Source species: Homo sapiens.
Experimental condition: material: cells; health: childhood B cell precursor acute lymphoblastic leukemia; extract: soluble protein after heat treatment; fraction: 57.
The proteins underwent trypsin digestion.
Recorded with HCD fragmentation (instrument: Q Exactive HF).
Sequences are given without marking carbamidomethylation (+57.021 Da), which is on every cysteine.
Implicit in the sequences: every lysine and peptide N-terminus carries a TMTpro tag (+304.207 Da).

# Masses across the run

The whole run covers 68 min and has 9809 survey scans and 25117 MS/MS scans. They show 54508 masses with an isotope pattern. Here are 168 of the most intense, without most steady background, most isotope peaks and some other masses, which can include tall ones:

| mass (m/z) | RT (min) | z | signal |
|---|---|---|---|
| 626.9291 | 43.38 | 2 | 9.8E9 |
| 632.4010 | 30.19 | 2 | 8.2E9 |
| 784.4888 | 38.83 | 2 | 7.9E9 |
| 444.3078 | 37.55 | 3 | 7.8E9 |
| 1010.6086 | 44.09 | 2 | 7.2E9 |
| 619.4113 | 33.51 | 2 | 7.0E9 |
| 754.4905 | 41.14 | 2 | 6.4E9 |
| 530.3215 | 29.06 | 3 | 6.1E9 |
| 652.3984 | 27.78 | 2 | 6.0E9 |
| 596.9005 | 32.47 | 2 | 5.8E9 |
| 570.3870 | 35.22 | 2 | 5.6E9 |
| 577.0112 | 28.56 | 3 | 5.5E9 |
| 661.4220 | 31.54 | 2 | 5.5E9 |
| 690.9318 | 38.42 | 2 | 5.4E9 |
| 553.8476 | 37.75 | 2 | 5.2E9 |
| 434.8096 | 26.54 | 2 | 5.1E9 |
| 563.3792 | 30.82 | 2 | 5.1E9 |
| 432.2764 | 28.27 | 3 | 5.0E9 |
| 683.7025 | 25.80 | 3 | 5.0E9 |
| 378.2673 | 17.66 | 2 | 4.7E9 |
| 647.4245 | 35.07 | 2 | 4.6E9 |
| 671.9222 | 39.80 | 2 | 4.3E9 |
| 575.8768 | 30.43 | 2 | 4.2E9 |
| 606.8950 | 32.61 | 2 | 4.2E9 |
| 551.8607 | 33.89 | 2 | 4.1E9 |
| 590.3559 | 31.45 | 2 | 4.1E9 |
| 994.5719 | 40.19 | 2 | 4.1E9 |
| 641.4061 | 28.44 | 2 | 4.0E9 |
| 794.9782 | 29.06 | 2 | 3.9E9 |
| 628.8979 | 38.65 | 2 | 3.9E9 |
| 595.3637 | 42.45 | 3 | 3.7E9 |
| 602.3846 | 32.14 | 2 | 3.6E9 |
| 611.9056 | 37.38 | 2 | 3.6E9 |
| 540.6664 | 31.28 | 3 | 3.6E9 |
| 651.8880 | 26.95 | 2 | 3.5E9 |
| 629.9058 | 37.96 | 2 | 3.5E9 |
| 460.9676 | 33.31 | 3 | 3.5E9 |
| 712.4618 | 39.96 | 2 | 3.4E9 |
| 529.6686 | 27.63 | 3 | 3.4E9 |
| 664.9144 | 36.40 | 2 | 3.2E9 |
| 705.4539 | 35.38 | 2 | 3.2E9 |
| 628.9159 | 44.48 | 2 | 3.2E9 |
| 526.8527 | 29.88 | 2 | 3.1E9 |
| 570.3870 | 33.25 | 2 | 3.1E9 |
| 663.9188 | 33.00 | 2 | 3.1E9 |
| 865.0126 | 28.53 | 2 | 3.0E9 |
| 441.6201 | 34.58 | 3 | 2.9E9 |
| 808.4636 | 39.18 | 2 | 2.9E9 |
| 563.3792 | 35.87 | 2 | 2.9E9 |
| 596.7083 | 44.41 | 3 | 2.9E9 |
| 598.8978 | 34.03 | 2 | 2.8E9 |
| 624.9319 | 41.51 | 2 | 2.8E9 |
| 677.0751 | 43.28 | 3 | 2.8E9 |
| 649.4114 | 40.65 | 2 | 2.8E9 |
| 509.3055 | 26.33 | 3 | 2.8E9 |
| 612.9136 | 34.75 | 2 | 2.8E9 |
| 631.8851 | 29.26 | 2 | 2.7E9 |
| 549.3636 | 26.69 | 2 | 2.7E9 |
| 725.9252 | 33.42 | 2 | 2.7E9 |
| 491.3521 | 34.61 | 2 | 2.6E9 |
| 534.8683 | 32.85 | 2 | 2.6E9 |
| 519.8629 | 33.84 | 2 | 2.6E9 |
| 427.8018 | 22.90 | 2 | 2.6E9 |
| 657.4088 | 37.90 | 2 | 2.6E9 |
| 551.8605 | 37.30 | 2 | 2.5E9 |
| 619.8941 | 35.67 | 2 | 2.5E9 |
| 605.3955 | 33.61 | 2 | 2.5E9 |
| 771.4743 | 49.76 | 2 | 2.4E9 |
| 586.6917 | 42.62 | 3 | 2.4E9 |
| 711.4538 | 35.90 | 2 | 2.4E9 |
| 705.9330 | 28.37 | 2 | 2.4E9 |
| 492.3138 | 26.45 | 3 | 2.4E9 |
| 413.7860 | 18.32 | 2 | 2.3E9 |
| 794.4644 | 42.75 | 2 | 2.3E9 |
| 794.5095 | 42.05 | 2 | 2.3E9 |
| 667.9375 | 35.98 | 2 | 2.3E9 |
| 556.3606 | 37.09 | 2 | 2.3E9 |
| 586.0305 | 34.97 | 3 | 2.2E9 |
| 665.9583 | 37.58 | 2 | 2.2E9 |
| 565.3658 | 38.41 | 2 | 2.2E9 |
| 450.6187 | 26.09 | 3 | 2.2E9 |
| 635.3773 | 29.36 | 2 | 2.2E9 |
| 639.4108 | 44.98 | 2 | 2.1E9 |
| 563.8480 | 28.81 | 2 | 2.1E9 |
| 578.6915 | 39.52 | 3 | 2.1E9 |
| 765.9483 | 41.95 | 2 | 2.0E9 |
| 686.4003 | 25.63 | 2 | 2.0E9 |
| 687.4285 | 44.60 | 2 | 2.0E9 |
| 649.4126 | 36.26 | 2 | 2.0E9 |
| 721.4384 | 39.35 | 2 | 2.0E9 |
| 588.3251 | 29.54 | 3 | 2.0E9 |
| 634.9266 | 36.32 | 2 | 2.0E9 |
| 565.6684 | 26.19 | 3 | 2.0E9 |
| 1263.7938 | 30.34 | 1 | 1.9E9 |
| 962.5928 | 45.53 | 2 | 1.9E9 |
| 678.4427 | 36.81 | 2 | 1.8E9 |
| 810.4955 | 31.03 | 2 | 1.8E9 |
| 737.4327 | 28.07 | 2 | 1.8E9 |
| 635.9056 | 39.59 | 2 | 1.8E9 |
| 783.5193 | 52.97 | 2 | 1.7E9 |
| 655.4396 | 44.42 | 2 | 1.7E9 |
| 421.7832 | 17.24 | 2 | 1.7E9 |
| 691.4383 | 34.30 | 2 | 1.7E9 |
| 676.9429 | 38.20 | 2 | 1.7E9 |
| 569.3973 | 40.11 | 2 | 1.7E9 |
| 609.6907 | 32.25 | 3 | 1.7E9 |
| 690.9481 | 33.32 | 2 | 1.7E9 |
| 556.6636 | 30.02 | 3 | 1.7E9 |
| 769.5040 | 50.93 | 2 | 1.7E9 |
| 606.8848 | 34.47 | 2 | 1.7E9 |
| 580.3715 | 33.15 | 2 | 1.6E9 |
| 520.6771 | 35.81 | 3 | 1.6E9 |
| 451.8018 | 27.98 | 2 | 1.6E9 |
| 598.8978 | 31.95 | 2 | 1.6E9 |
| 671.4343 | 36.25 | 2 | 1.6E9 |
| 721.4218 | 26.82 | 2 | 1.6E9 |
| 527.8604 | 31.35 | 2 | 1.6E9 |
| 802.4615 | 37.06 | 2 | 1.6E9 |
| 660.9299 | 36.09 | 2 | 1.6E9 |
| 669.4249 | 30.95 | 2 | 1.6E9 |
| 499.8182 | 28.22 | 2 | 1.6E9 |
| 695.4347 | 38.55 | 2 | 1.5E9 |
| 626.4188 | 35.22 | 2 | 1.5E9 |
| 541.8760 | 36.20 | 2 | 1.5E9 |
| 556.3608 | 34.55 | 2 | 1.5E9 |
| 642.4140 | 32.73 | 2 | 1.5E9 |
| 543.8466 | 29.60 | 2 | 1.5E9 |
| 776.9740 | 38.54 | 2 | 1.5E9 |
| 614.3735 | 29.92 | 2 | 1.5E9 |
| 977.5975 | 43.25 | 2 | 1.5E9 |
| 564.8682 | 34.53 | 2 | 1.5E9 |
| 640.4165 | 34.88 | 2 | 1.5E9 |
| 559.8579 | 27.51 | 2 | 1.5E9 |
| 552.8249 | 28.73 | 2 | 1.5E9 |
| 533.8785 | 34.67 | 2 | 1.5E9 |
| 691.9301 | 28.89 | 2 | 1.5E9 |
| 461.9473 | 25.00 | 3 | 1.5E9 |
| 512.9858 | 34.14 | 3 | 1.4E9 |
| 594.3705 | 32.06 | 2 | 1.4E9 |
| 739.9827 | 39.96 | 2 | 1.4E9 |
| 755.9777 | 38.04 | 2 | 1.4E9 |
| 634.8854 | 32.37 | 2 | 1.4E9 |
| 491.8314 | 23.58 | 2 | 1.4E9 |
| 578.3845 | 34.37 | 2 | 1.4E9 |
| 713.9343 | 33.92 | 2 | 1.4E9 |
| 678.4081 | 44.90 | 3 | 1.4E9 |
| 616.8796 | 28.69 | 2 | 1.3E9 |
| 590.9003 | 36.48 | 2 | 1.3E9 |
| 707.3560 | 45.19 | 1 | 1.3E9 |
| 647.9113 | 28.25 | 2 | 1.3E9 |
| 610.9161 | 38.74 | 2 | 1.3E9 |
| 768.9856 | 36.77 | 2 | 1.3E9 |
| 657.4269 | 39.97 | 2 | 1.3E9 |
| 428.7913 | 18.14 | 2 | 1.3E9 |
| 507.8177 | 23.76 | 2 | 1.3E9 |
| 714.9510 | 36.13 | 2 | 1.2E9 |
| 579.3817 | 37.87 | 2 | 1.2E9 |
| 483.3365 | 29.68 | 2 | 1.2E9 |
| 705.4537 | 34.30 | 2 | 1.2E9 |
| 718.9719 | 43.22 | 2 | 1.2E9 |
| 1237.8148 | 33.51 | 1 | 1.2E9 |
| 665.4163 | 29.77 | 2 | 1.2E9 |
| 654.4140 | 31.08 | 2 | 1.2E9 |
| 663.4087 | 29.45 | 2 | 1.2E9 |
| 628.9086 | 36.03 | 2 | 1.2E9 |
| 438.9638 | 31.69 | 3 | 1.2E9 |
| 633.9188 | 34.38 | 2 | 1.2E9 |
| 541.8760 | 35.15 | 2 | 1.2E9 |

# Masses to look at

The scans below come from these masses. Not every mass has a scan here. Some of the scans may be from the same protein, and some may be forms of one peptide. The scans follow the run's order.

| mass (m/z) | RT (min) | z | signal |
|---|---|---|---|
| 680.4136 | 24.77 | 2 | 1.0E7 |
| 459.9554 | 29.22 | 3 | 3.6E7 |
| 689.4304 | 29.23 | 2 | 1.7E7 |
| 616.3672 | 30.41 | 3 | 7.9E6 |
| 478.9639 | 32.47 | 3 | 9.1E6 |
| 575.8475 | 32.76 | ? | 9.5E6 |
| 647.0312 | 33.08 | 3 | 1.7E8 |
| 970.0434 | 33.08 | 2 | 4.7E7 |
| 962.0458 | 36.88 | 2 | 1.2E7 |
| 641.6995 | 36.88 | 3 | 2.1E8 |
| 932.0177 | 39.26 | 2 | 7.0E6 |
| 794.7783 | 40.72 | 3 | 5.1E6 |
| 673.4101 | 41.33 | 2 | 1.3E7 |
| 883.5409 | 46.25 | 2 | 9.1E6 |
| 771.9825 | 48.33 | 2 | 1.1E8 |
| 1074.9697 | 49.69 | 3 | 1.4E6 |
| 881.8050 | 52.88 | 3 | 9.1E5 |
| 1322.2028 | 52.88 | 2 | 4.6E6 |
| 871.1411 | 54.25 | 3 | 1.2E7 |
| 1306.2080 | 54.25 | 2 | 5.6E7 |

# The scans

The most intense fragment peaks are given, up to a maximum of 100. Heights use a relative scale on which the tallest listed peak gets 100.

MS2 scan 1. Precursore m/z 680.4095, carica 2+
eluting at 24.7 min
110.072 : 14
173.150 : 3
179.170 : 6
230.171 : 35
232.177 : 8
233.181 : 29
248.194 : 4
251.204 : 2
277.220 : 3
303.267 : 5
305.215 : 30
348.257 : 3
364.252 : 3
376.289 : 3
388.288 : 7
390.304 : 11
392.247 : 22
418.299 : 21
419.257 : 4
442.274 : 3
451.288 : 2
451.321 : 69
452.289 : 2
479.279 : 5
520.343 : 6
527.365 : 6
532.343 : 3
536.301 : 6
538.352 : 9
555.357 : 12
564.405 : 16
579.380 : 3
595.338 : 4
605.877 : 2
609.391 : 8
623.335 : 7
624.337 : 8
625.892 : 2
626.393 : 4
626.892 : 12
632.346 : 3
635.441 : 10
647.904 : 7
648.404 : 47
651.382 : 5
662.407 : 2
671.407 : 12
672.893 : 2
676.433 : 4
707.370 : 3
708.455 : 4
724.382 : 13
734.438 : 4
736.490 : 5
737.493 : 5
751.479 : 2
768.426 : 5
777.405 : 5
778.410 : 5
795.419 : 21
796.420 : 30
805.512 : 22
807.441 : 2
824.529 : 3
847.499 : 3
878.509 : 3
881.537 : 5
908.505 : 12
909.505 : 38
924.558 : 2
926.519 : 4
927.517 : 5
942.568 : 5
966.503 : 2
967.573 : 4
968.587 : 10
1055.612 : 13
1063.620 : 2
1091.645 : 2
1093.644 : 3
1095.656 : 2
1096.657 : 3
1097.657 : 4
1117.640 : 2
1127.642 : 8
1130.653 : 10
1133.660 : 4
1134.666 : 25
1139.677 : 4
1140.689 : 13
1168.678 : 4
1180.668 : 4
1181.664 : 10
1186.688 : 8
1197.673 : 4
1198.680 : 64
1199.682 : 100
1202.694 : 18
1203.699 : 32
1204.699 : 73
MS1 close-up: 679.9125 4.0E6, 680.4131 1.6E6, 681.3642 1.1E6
Peak identities: 451.321 -> y_1, 909.505 -> b_6, 305.215 -> whole tag, 796.420 -> b_5, 392.247 -> b_1, 564.405 -> y_2, 671.407 -> prec-H2O 2+, 635.441 -> y_3, 968.587 -> y_6, 479.279 -> b_2, 768.426 -> a_5, 778.410 -> b_5-H2O, 707.370 -> b_4-H2O, 364.252 -> a_1, 451.288 -> a_2
Peptide: SSM(+15.99)VALK
P(correct): 40%
Not ruled out: other (confidence 60%)
From: Girdin (CCDC88A, Q3V6T2), if the peptide is right

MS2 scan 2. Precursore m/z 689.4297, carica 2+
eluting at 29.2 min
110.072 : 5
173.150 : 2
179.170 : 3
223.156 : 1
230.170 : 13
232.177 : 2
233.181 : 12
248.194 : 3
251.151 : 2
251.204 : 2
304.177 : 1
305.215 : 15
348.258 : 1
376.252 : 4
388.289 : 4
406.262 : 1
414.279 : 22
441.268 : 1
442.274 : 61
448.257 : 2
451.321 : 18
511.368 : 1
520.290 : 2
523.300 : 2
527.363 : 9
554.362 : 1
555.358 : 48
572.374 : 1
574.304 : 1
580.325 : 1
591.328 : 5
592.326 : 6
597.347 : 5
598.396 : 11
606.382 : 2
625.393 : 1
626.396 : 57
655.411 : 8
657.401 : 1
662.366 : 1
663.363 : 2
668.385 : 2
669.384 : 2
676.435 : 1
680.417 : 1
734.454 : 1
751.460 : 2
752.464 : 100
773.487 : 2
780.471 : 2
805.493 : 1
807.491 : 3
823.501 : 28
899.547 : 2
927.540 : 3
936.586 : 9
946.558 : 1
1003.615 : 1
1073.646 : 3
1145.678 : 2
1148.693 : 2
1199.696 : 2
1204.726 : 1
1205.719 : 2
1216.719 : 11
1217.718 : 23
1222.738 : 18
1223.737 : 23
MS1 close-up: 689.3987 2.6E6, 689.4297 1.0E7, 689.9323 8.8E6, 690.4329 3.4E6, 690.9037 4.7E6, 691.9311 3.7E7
Peak identities: 752.464 -> y_4, 442.274 -> b_1, 626.396 -> b_3, 555.358 -> b_2, 823.501 -> y_5, 414.279 -> a_1, 451.321 -> y_1, 305.215 -> whole tag, 527.363 -> a_2, 936.586 -> y_6, 655.411 -> y_3, 110.072 -> imm H, 927.540 -> b_6, 780.471 -> b_5, 899.547 -> a_6, 734.454 -> y_4-H2O
Peptide: HLAPGFK
P(correct): 99%
From: UPF0696 protein C11orf68 (C11orf68, Q9H3H3)

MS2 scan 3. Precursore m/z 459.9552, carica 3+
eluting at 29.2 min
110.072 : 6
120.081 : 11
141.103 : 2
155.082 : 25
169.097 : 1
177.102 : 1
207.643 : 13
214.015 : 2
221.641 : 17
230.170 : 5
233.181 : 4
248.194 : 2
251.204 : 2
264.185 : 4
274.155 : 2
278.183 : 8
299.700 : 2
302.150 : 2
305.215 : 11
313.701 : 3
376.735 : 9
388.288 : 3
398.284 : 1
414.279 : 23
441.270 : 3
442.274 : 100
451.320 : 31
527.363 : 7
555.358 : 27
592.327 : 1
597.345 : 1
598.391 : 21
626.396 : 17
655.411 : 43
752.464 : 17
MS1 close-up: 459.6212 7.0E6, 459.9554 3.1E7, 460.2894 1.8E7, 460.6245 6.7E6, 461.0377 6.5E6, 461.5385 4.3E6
Same neutral mass as scan 2, at another charge and at about the same time. The peaks in common include that scan's b_1, b_2, b_3, y_1, y_3 and y_4.
Peak identities: 442.274 -> b_1, 655.411 -> y_3, 451.320 -> y_1, 555.358 -> b_2, 155.082 -> int(PG), 414.279 -> a_1, 598.391 -> y_2, 221.641 -> b_1 2+, 752.464 -> y_4, 626.396 -> b_3, 305.215 -> whole tag, 120.081 -> imm F, 376.735 -> y_4 2+, 278.183 -> b_2 2+, 527.363 -> a_2, 110.072 -> imm H, 313.701 -> b_3 2+, 302.150 -> int(PGF), 141.103 -> int(AP-CO), 299.700 -> y_2 2+, 169.097 -> int(AP)
Peptide: HLAPGFK
P(correct): 98%
From: UPF0696 protein C11orf68 (C11orf68, Q9H3H3)

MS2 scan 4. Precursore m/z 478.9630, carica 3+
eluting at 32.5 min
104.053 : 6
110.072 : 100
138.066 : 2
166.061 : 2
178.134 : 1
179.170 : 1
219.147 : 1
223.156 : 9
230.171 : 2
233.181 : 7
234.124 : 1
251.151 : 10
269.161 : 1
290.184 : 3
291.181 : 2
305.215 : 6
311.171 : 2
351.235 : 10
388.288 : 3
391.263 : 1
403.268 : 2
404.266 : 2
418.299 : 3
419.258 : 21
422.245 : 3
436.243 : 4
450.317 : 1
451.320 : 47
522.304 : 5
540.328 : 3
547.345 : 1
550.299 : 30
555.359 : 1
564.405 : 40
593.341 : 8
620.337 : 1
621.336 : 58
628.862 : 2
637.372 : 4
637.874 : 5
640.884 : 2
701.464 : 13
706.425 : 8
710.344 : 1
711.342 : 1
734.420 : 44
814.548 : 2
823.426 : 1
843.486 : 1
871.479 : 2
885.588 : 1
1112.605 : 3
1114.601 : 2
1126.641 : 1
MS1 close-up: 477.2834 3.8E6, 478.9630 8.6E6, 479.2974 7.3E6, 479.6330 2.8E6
Peak identities: 110.072 -> imm H, 621.336 -> b_3, 451.320 -> y_1, 734.420 -> b_4, 564.405 -> y_2, 550.299 -> b_2, 419.258 -> b_1, 701.464 -> y_3, 251.151 -> int(LH), 351.235 -> y_3 2+, 223.156 -> int(LH-CO), 593.341 -> a_3, 706.425 -> a_4, 305.215 -> whole tag, 104.053 -> imm M, 522.304 -> a_2, 436.243 -> b_5 2+, 871.479 -> b_5, 814.548 -> y_4, 843.486 -> a_5, 885.588 -> y_5, 391.263 -> a_1
Peptide: NMALHLK
P(correct): 99%
From: Girdin (CCDC88A, Q3V6T2)

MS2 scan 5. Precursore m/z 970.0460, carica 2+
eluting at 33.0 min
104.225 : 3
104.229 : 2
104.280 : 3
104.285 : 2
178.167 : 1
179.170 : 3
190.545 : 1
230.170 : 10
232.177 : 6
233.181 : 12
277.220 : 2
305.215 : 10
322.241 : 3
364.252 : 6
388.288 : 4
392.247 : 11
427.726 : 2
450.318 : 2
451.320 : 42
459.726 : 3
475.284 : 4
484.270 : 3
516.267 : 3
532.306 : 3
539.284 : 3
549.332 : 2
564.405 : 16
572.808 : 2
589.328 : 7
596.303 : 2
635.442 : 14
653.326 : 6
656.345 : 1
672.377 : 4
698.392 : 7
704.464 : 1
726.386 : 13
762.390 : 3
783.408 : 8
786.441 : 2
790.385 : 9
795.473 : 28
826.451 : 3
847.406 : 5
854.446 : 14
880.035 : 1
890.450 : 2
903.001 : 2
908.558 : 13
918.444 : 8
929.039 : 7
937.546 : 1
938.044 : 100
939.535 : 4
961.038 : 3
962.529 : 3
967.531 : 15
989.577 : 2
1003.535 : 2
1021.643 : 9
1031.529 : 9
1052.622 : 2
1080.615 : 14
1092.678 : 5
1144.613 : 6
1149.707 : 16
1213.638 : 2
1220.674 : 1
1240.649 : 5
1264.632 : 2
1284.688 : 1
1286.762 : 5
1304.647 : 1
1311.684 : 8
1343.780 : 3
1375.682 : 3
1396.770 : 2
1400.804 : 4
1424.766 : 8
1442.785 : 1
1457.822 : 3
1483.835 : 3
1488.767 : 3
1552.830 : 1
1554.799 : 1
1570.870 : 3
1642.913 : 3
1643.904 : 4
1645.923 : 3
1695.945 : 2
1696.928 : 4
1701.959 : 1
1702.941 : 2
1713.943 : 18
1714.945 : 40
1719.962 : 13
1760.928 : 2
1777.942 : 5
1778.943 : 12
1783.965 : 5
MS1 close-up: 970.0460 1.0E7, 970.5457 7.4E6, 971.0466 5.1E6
Peak identities: 938.044 -> prec-CH4SO 2+, 451.320 -> y_1, 795.473 -> y_4, 564.405 -> y_2, 1149.707 -> y_8, 967.531 -> b_8-CH4SO, 635.442 -> y_3, 1080.615 -> b_9-CH4SO, 854.446 -> b_7-CH4SO, 726.386 -> b_5-CH4SO, 908.558 -> y_5, 392.247 -> b_1, 305.215 -> whole tag, 1021.643 -> y_6, 790.385 -> b_5, 1031.529 -> b_8, 1311.684 -> b_11-CH4SO, 783.408 -> b_6-CH4SO, 1424.766 -> b_12-CH4SO, 918.444 -> b_7, 589.328 -> b_4-CH4SO, 364.252 -> a_1, 1144.613 -> b_9, 653.326 -> b_4, 1092.678 -> y_7, 1240.649 -> b_10-CH4SO, 847.406 -> b_6, 1286.762 -> y_9, 1400.804 -> y_11, 475.284 -> b_2-CH4SO, 516.267 -> b_8 2+, 459.726 -> b_7 2+, 961.038 -> prec-H2O 2+, 1375.682 -> b_11, 1488.767 -> b_12, 762.390 -> a_5, 532.306 -> b_3-CH4SO, 539.284 -> b_2, 1343.780 -> y_10, 1483.835 -> y_12-CH4SO, 572.808 -> b_9 2+, 890.450 -> a_7, 1003.535 -> a_8, 596.303 -> b_3, 1304.647 -> b_10
Peptide: SM(+15.99)GGHGALICALK
P(correct): 99%
From: S-formylglutathione hydrolase (ESD, P10768)

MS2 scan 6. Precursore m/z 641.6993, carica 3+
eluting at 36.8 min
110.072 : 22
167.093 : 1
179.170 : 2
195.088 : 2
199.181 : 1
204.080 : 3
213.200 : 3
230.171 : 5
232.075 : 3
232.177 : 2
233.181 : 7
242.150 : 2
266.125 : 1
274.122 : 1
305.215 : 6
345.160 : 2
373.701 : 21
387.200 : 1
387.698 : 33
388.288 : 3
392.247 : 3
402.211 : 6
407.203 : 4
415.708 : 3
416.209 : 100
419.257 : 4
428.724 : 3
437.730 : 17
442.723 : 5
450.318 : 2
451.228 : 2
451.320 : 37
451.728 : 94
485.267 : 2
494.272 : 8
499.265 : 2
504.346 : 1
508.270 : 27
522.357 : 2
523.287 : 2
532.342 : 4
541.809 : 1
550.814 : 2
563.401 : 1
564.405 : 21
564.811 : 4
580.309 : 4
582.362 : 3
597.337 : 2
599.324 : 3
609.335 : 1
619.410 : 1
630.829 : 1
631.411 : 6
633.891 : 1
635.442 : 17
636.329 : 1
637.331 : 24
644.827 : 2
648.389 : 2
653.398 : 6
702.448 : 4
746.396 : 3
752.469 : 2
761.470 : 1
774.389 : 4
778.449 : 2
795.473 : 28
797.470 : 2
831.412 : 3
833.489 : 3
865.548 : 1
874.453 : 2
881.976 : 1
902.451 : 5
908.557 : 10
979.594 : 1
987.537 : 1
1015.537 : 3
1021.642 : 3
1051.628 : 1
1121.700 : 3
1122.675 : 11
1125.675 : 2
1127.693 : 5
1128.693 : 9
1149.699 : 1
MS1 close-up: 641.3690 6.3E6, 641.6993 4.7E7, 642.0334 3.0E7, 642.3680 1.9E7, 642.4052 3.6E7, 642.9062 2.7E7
Against scan 5, this peptide measures about 16.00 Da lighter. Shared peaks include that scan's b_1, y_1, y_2, y_3, y_4, y_5, y_6 and y_8. Shifted by that mass: that scan's b_2 to 523.287, b_3 to 580.309, b_4 to 637.331, b_5 to 774.389, b_6 to 831.412.
Peak identities: 416.209 -> b_6 2+, 451.728 -> b_7 2+, 451.320 -> y_1, 387.698 -> b_5 2+, 795.473 -> y_4, 508.270 -> b_8 2+, 637.331 -> b_4, 110.072 -> imm H, 564.405 -> y_2, 635.442 -> y_3, 908.557 -> y_5, 305.215 -> whole tag, 442.723 -> b_7-H2O 2+, 902.451 -> b_7, 580.309 -> b_3, 774.389 -> b_5, 407.203 -> b_6-H2O 2+, 564.811 -> b_9 2+, 232.075 -> int(CA), 204.080 -> int(CA-CO), 392.247 -> b_1, 831.412 -> b_6, 1021.642 -> y_6, 746.396 -> a_5, 1015.537 -> b_8, 242.150 -> int(GAL), 345.160 -> int(ICA), 523.287 -> b_2, 644.827 -> b_10 2+, 778.449 -> y_4-NH3, 874.453 -> a_7, 195.088 -> int(GH), 499.265 -> b_8-H2O 2+, 1149.699 -> y_8, 167.093 -> int(GH-CO), 266.125 -> int(HGA), 609.335 -> a_4, 987.537 -> a_8, 274.122 -> int(IC)
Peptide: SMGGHGALICALK
P(correct): 99%
From: S-formylglutathione hydrolase (ESD, P10768)

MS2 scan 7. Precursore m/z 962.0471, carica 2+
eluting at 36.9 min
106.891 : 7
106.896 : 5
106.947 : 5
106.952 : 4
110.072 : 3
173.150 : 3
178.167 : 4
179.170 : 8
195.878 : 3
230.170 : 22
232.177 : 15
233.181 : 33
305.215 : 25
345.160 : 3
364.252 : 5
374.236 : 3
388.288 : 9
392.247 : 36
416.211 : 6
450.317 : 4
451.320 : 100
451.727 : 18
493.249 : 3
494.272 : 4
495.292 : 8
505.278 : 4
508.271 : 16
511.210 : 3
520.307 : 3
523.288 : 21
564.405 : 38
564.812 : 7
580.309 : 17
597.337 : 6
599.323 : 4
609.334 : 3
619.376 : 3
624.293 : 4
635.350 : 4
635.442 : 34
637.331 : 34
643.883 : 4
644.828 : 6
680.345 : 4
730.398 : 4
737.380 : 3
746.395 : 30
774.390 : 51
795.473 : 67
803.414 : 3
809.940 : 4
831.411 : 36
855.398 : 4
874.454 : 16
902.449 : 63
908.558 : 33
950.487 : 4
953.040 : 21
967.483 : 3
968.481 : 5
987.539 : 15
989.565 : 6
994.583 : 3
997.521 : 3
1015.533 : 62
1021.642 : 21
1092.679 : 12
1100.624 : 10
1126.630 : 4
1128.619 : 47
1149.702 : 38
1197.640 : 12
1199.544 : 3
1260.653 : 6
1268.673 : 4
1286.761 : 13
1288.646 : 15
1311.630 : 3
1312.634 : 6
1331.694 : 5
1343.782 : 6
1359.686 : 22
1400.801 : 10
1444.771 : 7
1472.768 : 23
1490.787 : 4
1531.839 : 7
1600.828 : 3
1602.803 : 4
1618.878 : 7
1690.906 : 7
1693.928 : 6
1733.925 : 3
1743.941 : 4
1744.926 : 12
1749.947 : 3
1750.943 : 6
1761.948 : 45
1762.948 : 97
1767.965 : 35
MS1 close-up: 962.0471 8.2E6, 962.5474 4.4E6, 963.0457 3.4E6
Same neutral mass as scan 6, at another charge and at about the same time. The peaks in common include scan 6's b_10 2+, y_1, y_2, y_3, y_4, y_5, y_6 and y_8.
Peak identities: 451.320 -> y_1, 795.473 -> y_4, 902.449 -> b_7, 1015.533 -> b_8, 774.390 -> b_5, 1128.619 -> b_9, 1149.702 -> y_8, 564.405 -> y_2, 392.247 -> b_1, 831.411 -> b_6, 637.331 -> b_4, 635.442 -> y_3, 908.558 -> y_5, 746.395 -> a_5, 305.215 -> whole tag, 1472.768 -> b_12, 1359.686 -> b_11, 1021.642 -> y_6, 523.288 -> b_2, 953.040 -> prec-H2O 2+, 451.727 -> b_7 2+, 580.309 -> b_3, 874.454 -> a_7, 508.271 -> b_8 2+, 987.539 -> a_8, 1288.646 -> b_10, 1286.761 -> y_9, 1092.679 -> y_7, 1400.801 -> y_11, 1100.624 -> a_9, 495.292 -> a_2, 1531.839 -> y_12, 564.812 -> b_9 2+, 1444.771 -> a_12, 416.211 -> b_6 2+, 1343.782 -> y_10, 644.828 -> b_10 2+, 1260.653 -> a_10, 364.252 -> a_1, 1331.694 -> a_11, 680.345 -> b_11 2+, 643.883 -> y_9 2+, 505.278 -> b_2-H2O, 609.334 -> a_4, 110.072 -> imm H, 997.521 -> b_8-H2O, 803.414 -> a_6, 345.160 -> int(ICA)
Peptide: SMGGHGALICALK
P(correct): 99%
From: S-formylglutathione hydrolase (ESD, P10768)

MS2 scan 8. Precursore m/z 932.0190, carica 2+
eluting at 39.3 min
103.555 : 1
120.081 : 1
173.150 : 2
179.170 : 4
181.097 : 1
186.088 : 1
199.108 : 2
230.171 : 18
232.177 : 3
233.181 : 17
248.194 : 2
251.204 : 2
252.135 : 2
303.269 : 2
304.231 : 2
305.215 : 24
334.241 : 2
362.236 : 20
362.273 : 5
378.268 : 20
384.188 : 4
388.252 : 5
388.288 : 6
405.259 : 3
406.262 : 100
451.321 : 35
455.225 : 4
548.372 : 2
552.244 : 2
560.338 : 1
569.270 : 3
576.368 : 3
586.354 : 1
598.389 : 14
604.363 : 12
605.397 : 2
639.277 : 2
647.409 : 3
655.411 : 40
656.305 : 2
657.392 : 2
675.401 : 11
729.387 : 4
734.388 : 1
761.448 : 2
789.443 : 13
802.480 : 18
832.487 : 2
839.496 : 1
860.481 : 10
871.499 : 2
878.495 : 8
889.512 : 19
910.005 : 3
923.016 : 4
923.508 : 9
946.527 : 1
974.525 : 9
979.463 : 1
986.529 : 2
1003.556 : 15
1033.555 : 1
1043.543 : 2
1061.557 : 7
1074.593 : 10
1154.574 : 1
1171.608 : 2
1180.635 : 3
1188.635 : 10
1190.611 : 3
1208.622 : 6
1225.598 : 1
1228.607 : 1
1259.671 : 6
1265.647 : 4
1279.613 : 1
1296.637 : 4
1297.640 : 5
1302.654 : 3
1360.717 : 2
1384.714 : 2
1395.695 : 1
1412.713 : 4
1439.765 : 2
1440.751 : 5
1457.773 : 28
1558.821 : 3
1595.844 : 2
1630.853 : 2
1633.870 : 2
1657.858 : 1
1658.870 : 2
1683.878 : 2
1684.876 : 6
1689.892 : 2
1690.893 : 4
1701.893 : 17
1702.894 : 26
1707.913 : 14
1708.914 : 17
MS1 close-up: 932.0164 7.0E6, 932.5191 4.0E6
Peak identities: 406.262 -> b_1, 655.411 -> y_3, 451.321 -> y_1, 1457.773 -> y_11, 305.215 -> whole tag, 378.268 -> a_1, 889.512 -> y_5, 802.480 -> y_4, 1003.556 -> y_6, 598.389 -> y_2, 789.443 -> b_5, 604.363 -> b_3, 675.401 -> b_4, 1188.635 -> y_8, 1074.593 -> y_7, 860.481 -> b_6, 974.525 -> b_7, 923.508 -> prec-NH3 2+, 1061.557 -> b_8, 1208.622 -> b_9, 1259.671 -> y_9, 1440.751 -> y_11-NH3, 384.188 -> int(PTAN), 1265.647 -> b_10, 455.225 -> int(PTANA), 923.016 -> prec-H2O 2+, 729.387 -> y_11 2+, 1412.713 -> b_11, 647.409 -> a_4, 569.270 -> int(PTANAN), 1190.611 -> b_9-H2O, 1180.635 -> a_9, 576.368 -> a_3, 986.529 -> y_6-NH3, 1171.608 -> y_8-NH3, 1439.765 -> y_11-H2O, 657.392 -> b_4-H2O, 832.487 -> a_6, 1360.717 -> y_10, 761.448 -> a_5, 1043.543 -> b_8-H2O, 1384.714 -> a_11, 199.108 -> int(PT), 871.499 -> y_5-H2O, 181.097 -> int(PT-H2O), 586.354 -> b_3-H2O, 1395.695 -> b_11-NH3, 120.081 -> imm F, 186.088 -> int(AN), 1033.555 -> a_8, 946.527 -> a_7
Peptide: TPTANANSFGFK
P(correct): 99%
From: Neuron navigator 2 (NAV2, Q8IVL1)

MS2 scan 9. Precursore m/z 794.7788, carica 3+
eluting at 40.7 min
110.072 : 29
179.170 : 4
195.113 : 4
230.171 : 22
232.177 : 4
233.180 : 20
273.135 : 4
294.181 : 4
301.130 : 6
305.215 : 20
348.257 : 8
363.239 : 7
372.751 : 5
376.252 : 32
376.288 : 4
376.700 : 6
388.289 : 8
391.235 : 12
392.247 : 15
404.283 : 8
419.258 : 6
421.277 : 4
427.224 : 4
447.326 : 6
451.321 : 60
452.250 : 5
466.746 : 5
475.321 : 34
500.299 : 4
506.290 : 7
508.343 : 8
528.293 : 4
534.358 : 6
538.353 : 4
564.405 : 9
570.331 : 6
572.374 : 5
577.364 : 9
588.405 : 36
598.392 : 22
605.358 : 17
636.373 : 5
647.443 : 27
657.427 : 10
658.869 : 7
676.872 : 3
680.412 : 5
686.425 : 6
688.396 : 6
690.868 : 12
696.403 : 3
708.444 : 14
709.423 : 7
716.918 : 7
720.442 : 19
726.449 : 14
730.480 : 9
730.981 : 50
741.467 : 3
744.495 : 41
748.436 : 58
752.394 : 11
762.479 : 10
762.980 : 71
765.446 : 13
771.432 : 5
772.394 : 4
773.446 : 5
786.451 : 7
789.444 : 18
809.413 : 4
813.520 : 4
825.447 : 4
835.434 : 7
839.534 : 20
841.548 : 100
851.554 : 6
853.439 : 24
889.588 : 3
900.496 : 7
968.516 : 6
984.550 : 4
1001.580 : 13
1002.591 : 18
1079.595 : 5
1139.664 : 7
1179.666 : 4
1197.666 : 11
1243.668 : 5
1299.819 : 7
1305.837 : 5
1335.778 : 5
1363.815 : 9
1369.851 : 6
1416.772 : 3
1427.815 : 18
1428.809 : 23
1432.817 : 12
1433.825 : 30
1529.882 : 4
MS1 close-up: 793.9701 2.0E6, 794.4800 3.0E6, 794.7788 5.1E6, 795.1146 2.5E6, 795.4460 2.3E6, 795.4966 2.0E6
Peak identities: 451.321 -> y_1, 110.072 -> imm H, 853.439 -> b_5, 598.392 -> y_2, 839.534 -> y_4, 305.215 -> whole tag, 789.444 -> b_5-CH4SO, 1002.591 -> y_5, 605.358 -> b_3, 726.449 -> y_3, 765.446 -> y_10 2+, 690.868 -> b_10 2+, 1432.817 -> y_9, 391.235 -> int(PPPV), 752.394 -> b_4, 577.364 -> a_3, 709.423 -> y_3-NH3, 716.918 -> y_9 2+, 1139.664 -> y_6, 506.290 -> b_2, 835.434 -> b_5-H2O, 688.396 -> b_4-CH4SO, 570.331 -> y_6 2+, 419.258 -> b_1, 1243.668 -> b_9, 773.446 -> prec-CH4SO 3+, 1335.778 -> y_8, 772.394 -> b_11 2+, 825.447 -> a_5, 294.181 -> int(PPV), 528.293 -> int(PPPVH), 1529.882 -> y_10, 1179.666 -> b_9-CH4SO
Peptide: NSVM(+15.99)TPPPVHYLQFK
P(correct): 99%
From: N-alpha-acetyltransferase 35, NatC auxiliary subunit (NAA35, Q5VZE5)

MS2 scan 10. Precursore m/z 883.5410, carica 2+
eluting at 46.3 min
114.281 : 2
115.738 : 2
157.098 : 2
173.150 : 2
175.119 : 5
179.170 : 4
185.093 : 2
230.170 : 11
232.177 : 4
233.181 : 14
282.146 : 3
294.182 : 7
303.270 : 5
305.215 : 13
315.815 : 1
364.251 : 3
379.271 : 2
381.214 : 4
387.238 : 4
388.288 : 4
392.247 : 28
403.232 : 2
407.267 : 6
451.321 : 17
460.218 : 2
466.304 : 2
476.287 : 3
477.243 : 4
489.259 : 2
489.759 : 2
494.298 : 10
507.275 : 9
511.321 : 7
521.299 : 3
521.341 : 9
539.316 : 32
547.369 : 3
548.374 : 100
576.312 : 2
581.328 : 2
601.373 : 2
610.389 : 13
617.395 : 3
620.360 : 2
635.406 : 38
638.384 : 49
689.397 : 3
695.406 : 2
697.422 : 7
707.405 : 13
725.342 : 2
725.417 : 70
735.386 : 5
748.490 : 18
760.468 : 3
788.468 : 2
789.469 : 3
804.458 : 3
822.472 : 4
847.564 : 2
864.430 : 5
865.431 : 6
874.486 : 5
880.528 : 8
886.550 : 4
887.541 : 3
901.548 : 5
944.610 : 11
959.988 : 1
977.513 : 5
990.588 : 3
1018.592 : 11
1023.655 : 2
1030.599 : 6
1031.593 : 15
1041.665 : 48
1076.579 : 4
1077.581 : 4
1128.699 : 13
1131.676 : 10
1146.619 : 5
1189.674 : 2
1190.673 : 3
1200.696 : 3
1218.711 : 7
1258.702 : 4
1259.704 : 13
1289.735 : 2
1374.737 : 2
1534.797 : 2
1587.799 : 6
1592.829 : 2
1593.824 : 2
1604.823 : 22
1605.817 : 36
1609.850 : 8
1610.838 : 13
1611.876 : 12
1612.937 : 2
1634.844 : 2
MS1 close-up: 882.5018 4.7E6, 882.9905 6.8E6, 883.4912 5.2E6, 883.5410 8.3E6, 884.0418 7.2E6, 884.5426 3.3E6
Peak identities: 548.374 -> y_2, 725.417 -> b_4, 638.384 -> b_3, 1041.665 -> y_7, 635.406 -> y_3, 539.316 -> b_2, 392.247 -> b_1, 748.490 -> y_4, 451.321 -> y_1, 707.405 -> b_4-H2O, 610.389 -> a_3, 305.215 -> whole tag, 1128.699 -> y_8, 1018.592 -> b_7, 944.610 -> y_6, 494.298 -> int(PPVLS), 1131.676 -> b_8, 521.341 -> y_7 2+, 697.422 -> a_4, 1218.711 -> b_9, 294.182 -> int(PPV), 511.321 -> a_2, 407.267 -> int(PPVL), 822.472 -> b_5, 381.214 -> int(VSPP), 804.458 -> b_5-H2O, 282.146 -> int(SPP), 364.251 -> a_1, 617.395 -> y_3-H2O, 1200.696 -> b_9-H2O, 1023.655 -> y_7-H2O, 185.093 -> int(SP), 157.098 -> int(SP-CO), 847.564 -> y_5
Peptide: SFVSPPVLSPK
P(correct): 99%
From: N-alpha-acetyltransferase 35, NatC auxiliary subunit (NAA35, Q5VZE5)

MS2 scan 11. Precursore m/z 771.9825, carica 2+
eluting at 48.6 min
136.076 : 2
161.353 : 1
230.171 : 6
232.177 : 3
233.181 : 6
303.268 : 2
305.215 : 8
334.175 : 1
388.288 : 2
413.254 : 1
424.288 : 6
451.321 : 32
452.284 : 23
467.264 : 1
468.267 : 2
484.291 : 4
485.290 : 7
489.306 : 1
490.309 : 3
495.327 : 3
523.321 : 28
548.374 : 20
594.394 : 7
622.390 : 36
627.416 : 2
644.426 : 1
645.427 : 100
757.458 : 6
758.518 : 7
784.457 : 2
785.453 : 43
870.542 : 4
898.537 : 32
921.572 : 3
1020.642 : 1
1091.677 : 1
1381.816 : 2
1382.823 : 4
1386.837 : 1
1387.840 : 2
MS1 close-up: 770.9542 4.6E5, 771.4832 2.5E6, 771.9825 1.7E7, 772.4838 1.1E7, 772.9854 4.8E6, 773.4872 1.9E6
Peak identities: 645.427 -> y_3, 785.453 -> b_4, 622.390 -> b_3, 898.537 -> b_5, 451.321 -> y_1, 523.321 -> b_2, 452.284 -> b_1, 548.374 -> y_2, 305.215 -> whole tag, 758.518 -> y_4, 594.394 -> a_3, 757.458 -> a_4, 424.288 -> a_1, 870.542 -> a_5, 921.572 -> y_5, 495.327 -> a_2, 136.076 -> imm Y, 627.416 -> y_3-H2O, 1020.642 -> y_6, 1091.677 -> y_7, 334.175 -> int(AVY)
Peptide: FAVYLPPK
P(correct): 99%
From: S-formylglutathione hydrolase (ESD, P10768)

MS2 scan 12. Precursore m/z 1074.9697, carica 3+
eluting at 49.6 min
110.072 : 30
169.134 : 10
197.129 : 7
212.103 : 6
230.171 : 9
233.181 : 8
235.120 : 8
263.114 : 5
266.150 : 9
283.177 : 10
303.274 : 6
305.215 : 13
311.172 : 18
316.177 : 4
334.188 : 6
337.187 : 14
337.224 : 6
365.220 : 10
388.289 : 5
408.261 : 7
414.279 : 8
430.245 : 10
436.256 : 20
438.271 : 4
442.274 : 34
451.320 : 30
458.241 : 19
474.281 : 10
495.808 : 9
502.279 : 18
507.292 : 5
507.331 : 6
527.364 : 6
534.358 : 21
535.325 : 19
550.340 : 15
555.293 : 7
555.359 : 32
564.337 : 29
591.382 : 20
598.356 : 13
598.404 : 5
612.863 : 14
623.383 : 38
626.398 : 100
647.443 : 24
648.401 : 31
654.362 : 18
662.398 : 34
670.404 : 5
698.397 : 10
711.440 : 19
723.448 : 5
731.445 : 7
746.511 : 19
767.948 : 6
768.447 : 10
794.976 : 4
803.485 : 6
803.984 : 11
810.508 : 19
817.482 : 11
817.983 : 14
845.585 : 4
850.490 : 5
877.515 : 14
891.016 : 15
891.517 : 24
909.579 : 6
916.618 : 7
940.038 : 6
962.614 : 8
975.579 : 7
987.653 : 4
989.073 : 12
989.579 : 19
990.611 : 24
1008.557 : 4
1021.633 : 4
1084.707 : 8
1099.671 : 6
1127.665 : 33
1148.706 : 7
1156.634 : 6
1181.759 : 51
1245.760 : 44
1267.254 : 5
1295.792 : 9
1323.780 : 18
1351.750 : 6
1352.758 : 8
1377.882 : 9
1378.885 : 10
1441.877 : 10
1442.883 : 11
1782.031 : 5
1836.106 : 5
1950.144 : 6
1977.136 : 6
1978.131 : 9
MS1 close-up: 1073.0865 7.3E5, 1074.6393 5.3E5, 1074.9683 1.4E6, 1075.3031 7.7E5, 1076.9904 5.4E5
Peak identities: 626.398 -> b_3, 1181.759 -> y_9-CH4SO, 1245.760 -> y_9, 623.383 -> y_9 2+, 442.274 -> b_1, 662.398 -> b_10 2+, 1127.665 -> b_8, 555.359 -> b_2, 451.320 -> y_1, 110.072 -> imm H, 564.337 -> b_8 2+, 990.611 -> b_7, 891.517 -> b_15 2+ M+1, 647.443 -> y_3-CH4SO, 534.358 -> y_2-CH4SO, 591.382 -> y_9-CH4SO 2+, 436.256 -> int(PPAAV), 989.579 -> b_17 2+ M+1, 535.325 -> int(PPAAVV), 458.241 -> int(PGGVF), 746.511 -> y_4-CH4SO, 711.440 -> y_3, 810.508 -> y_4, 311.172 -> int(VPGG), 502.279 -> int(PPGLH), 1323.780 -> b_10, 891.016 -> b_15 2+, 337.187 -> int(PPAA), 612.863 -> b_9 2+, 877.515 -> b_6, 817.983 -> b_14 2+ M+1, 305.215 -> whole tag, 598.356 -> y_2, 989.073 -> b_17 2+, 1442.883 -> y_11 M+1, 817.482 -> b_14 2+, 365.220 -> int(PPGL), 768.447 -> b_13 2+ M+1, 1441.877 -> y_11, 169.134 -> int(PV-CO), 1378.885 -> y_11-CH4SO M+1, 266.150 -> int(APP), 1978.131 -> b_17 M+1, 1295.792 -> a_10, 1377.882 -> y_11-CH4SO, 495.808 -> b_7 2+, 1084.707 -> y_8-CH4SO, 962.614 -> a_7, 414.279 -> a_1, 235.120 -> int(HP), 916.618 -> y_6-CH4SO, 197.129 -> int(PV), 555.293 -> int(PGGVFP), 1148.706 -> y_8, 334.188 -> int(HPV), 909.579 -> y_5, 527.364 -> a_2, 1977.136 -> b_17, 1099.671 -> a_8, 212.103 -> int(PGG), 767.948 -> b_13 2+, 723.448 -> b_4, 507.292 -> int(PVPGGV), 598.404 -> a_3, 987.653 -> y_7-CH4SO, 438.271 -> int(PAAVV), 794.976 -> y_12 2+, 845.585 -> y_5-CH4SO
Peptide: HLAPPGLHPVPGGVFPVPPAAVVLM(+15.99)K isolated at M+1
P(correct): 99%
From: Cleavage stimulation factor subunit 3 (CSTF3, Q12996)

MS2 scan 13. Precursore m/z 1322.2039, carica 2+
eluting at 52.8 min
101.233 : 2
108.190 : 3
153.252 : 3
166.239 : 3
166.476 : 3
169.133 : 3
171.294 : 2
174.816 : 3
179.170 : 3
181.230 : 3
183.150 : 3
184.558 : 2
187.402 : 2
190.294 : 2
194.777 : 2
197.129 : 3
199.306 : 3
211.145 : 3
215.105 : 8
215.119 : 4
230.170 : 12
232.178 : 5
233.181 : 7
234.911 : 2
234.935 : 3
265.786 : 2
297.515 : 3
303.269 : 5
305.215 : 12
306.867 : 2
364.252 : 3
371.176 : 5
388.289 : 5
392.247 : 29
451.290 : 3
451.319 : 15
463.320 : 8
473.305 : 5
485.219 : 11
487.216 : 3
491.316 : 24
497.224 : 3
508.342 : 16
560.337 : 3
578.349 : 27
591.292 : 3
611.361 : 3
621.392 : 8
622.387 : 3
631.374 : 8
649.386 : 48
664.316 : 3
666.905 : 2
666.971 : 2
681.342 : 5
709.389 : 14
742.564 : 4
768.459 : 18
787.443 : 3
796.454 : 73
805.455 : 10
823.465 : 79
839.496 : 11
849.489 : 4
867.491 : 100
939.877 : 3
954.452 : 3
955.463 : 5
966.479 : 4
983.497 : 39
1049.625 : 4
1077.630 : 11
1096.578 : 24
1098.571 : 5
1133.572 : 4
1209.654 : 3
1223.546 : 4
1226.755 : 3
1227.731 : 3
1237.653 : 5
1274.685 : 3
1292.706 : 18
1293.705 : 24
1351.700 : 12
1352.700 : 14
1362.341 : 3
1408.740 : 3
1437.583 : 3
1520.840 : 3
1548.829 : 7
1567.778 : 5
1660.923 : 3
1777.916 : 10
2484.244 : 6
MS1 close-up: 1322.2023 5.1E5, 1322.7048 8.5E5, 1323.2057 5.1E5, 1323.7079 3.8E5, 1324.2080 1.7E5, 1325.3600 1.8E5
Peak identities: 867.491 -> b_6, 823.465 -> y_4, 796.454 -> b_5, 649.386 -> b_4, 983.497 -> y_5, 392.247 -> b_1, 578.349 -> b_3, 1096.578 -> y_6, 491.316 -> b_2, 1293.705 -> y_8 M+1, 768.459 -> a_5, 1292.706 -> y_8, 508.342 -> y_2, 451.319 -> y_1, 1352.700 -> b_10 M+1, 709.389 -> y_3-NH3, 305.215 -> whole tag, 1351.700 -> b_10, 485.219 -> int(PICN), 839.496 -> a_6, 1077.630 -> b_8, 805.455 -> y_4-H2O, 631.374 -> b_4-H2O, 621.392 -> a_4, 463.320 -> a_2, 1237.653 -> b_9, 371.176 -> int(PIC), 473.305 -> b_2-H2O, 681.342 -> int(PICNPV), 364.252 -> a_1, 1660.923 -> b_13, 211.145 -> int(PI), 197.129 -> int(PV), 183.150 -> int(PI-CO), 169.133 -> int(PV-CO), 560.337 -> b_3-H2O
Peptide: SVSAFAPICNPVLCPW(+31.99)GK
P(correct): 90%
From: S-formylglutathione hydrolase (ESD, P10768)

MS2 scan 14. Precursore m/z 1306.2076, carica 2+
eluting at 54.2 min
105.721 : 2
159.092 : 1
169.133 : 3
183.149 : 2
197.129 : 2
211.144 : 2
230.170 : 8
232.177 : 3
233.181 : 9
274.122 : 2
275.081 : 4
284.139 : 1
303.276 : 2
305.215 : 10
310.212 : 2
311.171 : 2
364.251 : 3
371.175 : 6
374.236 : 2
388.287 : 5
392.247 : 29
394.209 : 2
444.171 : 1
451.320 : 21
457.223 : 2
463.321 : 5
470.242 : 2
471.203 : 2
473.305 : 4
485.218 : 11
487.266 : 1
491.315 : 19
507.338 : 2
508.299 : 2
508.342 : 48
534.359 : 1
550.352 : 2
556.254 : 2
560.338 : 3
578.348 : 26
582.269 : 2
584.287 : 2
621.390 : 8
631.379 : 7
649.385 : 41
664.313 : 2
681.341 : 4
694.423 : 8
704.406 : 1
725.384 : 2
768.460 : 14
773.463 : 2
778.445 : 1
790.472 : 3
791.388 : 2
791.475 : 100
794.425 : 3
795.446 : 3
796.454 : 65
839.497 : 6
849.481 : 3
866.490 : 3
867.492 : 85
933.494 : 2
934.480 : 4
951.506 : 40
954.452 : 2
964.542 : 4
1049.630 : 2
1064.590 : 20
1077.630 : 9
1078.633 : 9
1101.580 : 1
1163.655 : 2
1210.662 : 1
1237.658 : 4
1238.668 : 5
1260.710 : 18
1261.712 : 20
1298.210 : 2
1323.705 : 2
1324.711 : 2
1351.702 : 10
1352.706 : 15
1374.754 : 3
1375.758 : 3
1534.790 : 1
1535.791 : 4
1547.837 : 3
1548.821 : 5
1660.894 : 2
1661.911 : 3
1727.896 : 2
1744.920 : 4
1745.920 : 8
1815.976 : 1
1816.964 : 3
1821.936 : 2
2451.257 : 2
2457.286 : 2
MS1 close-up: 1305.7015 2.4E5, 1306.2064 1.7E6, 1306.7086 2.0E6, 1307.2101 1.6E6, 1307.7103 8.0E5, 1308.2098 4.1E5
Against scan 13, this peptide measures about 31.99 Da lighter. The peaks in common include that scan's b_5, b_6, b_8, b_9, b_10, b_13, y_1 and y_2. Shifted by that mass: that scan's y_4 to 791.475, y_5 to 951.506, y_6 to 1064.590, y_8 to 1260.710.
Peak identities: 791.475 -> y_4, 867.492 -> b_6, 796.454 -> b_5, 508.342 -> y_2, 649.385 -> b_4, 951.506 -> y_5, 392.247 -> b_1, 578.348 -> b_3, 451.320 -> y_1, 1261.712 -> y_8 M+1, 1064.590 -> y_6, 491.315 -> b_2, 1260.710 -> y_8, 1352.706 -> b_10 M+1, 768.460 -> a_5, 485.218 -> int(PICN), 305.215 -> whole tag, 1351.702 -> b_10, 1078.633 -> b_8 M+1, 1077.630 -> b_8, 694.423 -> y_3, 621.390 -> a_4, 1745.920 -> y_12 M+1, 631.379 -> b_4-H2O, 839.497 -> a_6, 371.175 -> int(PIC), 463.321 -> a_2, 1238.668 -> b_9 M+1, 934.480 -> y_5-NH3, 964.542 -> b_7, 275.081 -> int(CN), 1744.920 -> y_12, 1237.658 -> b_9, 473.305 -> b_2-H2O, 681.341 -> int(PICNPV), 1547.837 -> b_12, 1661.911 -> b_13 M+1, 364.251 -> a_1, 1375.758 -> y_9 M+1, 1374.754 -> y_9, 169.133 -> int(PV-CO), 849.481 -> b_6-H2O, 560.338 -> b_3-H2O, 183.149 -> int(PI-CO), 470.242 -> int(PVLC), 1660.894 -> b_13, 1049.630 -> a_8, 1324.711 -> a_10 M+1, 471.203 -> int(CNPV), 197.129 -> int(PV), 1163.655 -> y_7, 773.463 -> y_4-H2O, 550.352 -> a_3, 582.269 -> int(PICNP), 1323.705 -> a_10, 1727.896 -> y_12-NH3, 274.122 -> int(IC), 310.212 -> int(PVL), 211.144 -> int(PI), 311.171 -> int(NPV), 1534.790 -> y_10, 159.092 -> imm W, 444.171 -> int(CPW), 1101.580 -> y_17-H2O 2+, 284.139 -> int(PW), 778.445 -> b_5-H2O
Peptide: SVSAFAPICNPVLCPWGK
P(correct): 99%
From: S-formylglutathione hydrolase (ESD, P10768)

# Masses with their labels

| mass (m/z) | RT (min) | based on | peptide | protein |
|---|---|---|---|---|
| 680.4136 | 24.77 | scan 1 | SSM(+15.99)VALK (only a guess) | CCDC88A, if the peptide is right |
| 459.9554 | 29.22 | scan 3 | HLAPGFK | C11orf68 |
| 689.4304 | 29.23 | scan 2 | HLAPGFK | C11orf68 |
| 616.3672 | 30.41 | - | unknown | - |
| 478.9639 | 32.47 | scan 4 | NMALHLK | CCDC88A |
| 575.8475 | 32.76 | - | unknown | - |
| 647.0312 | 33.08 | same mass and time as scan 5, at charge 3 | SM(+15.99)GGHGALICALK | ESD |
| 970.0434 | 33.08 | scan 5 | SM(+15.99)GGHGALICALK | ESD |
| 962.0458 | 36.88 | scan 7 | SMGGHGALICALK | ESD |
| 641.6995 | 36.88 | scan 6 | SMGGHGALICALK | ESD |
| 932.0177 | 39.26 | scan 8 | TPTANANSFGFK | NAV2 |
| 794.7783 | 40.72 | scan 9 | NSVM(+15.99)TPPPVHYLQFK | NAA35 |
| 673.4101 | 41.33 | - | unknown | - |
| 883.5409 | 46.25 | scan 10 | SFVSPPVLSPK | NAA35 |
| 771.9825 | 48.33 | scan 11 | FAVYLPPK | ESD |
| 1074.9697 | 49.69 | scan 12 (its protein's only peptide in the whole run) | HLAPPGLHPVPGGVFPVPPAAVVLM(+15.99)K isolated at M+1 | CSTF3 (rests on one peptide) |
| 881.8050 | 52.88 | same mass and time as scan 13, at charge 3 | SVSAFAPICNPVLCPW(+31.99)GK | ESD |
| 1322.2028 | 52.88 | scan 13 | SVSAFAPICNPVLCPW(+31.99)GK | ESD |
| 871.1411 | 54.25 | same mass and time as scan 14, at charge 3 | SVSAFAPICNPVLCPWGK | ESD |
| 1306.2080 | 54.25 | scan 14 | SVSAFAPICNPVLCPWGK | ESD |

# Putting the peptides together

- Scans 5, 6, 7, 11, 13 and 14: 3 peptides of S-formylglutathione hydrolase (ESD, P10768). These scans cover residues 32-39, 149-161 and 168-185 of its 282 residues.
- Scans 9 and 10: 2 peptides of N-alpha-acetyltransferase 35, NatC auxiliary subunit (NAA35, Q5VZE5). These scans cover residues 398-408 and 624-638 of its 725 residues.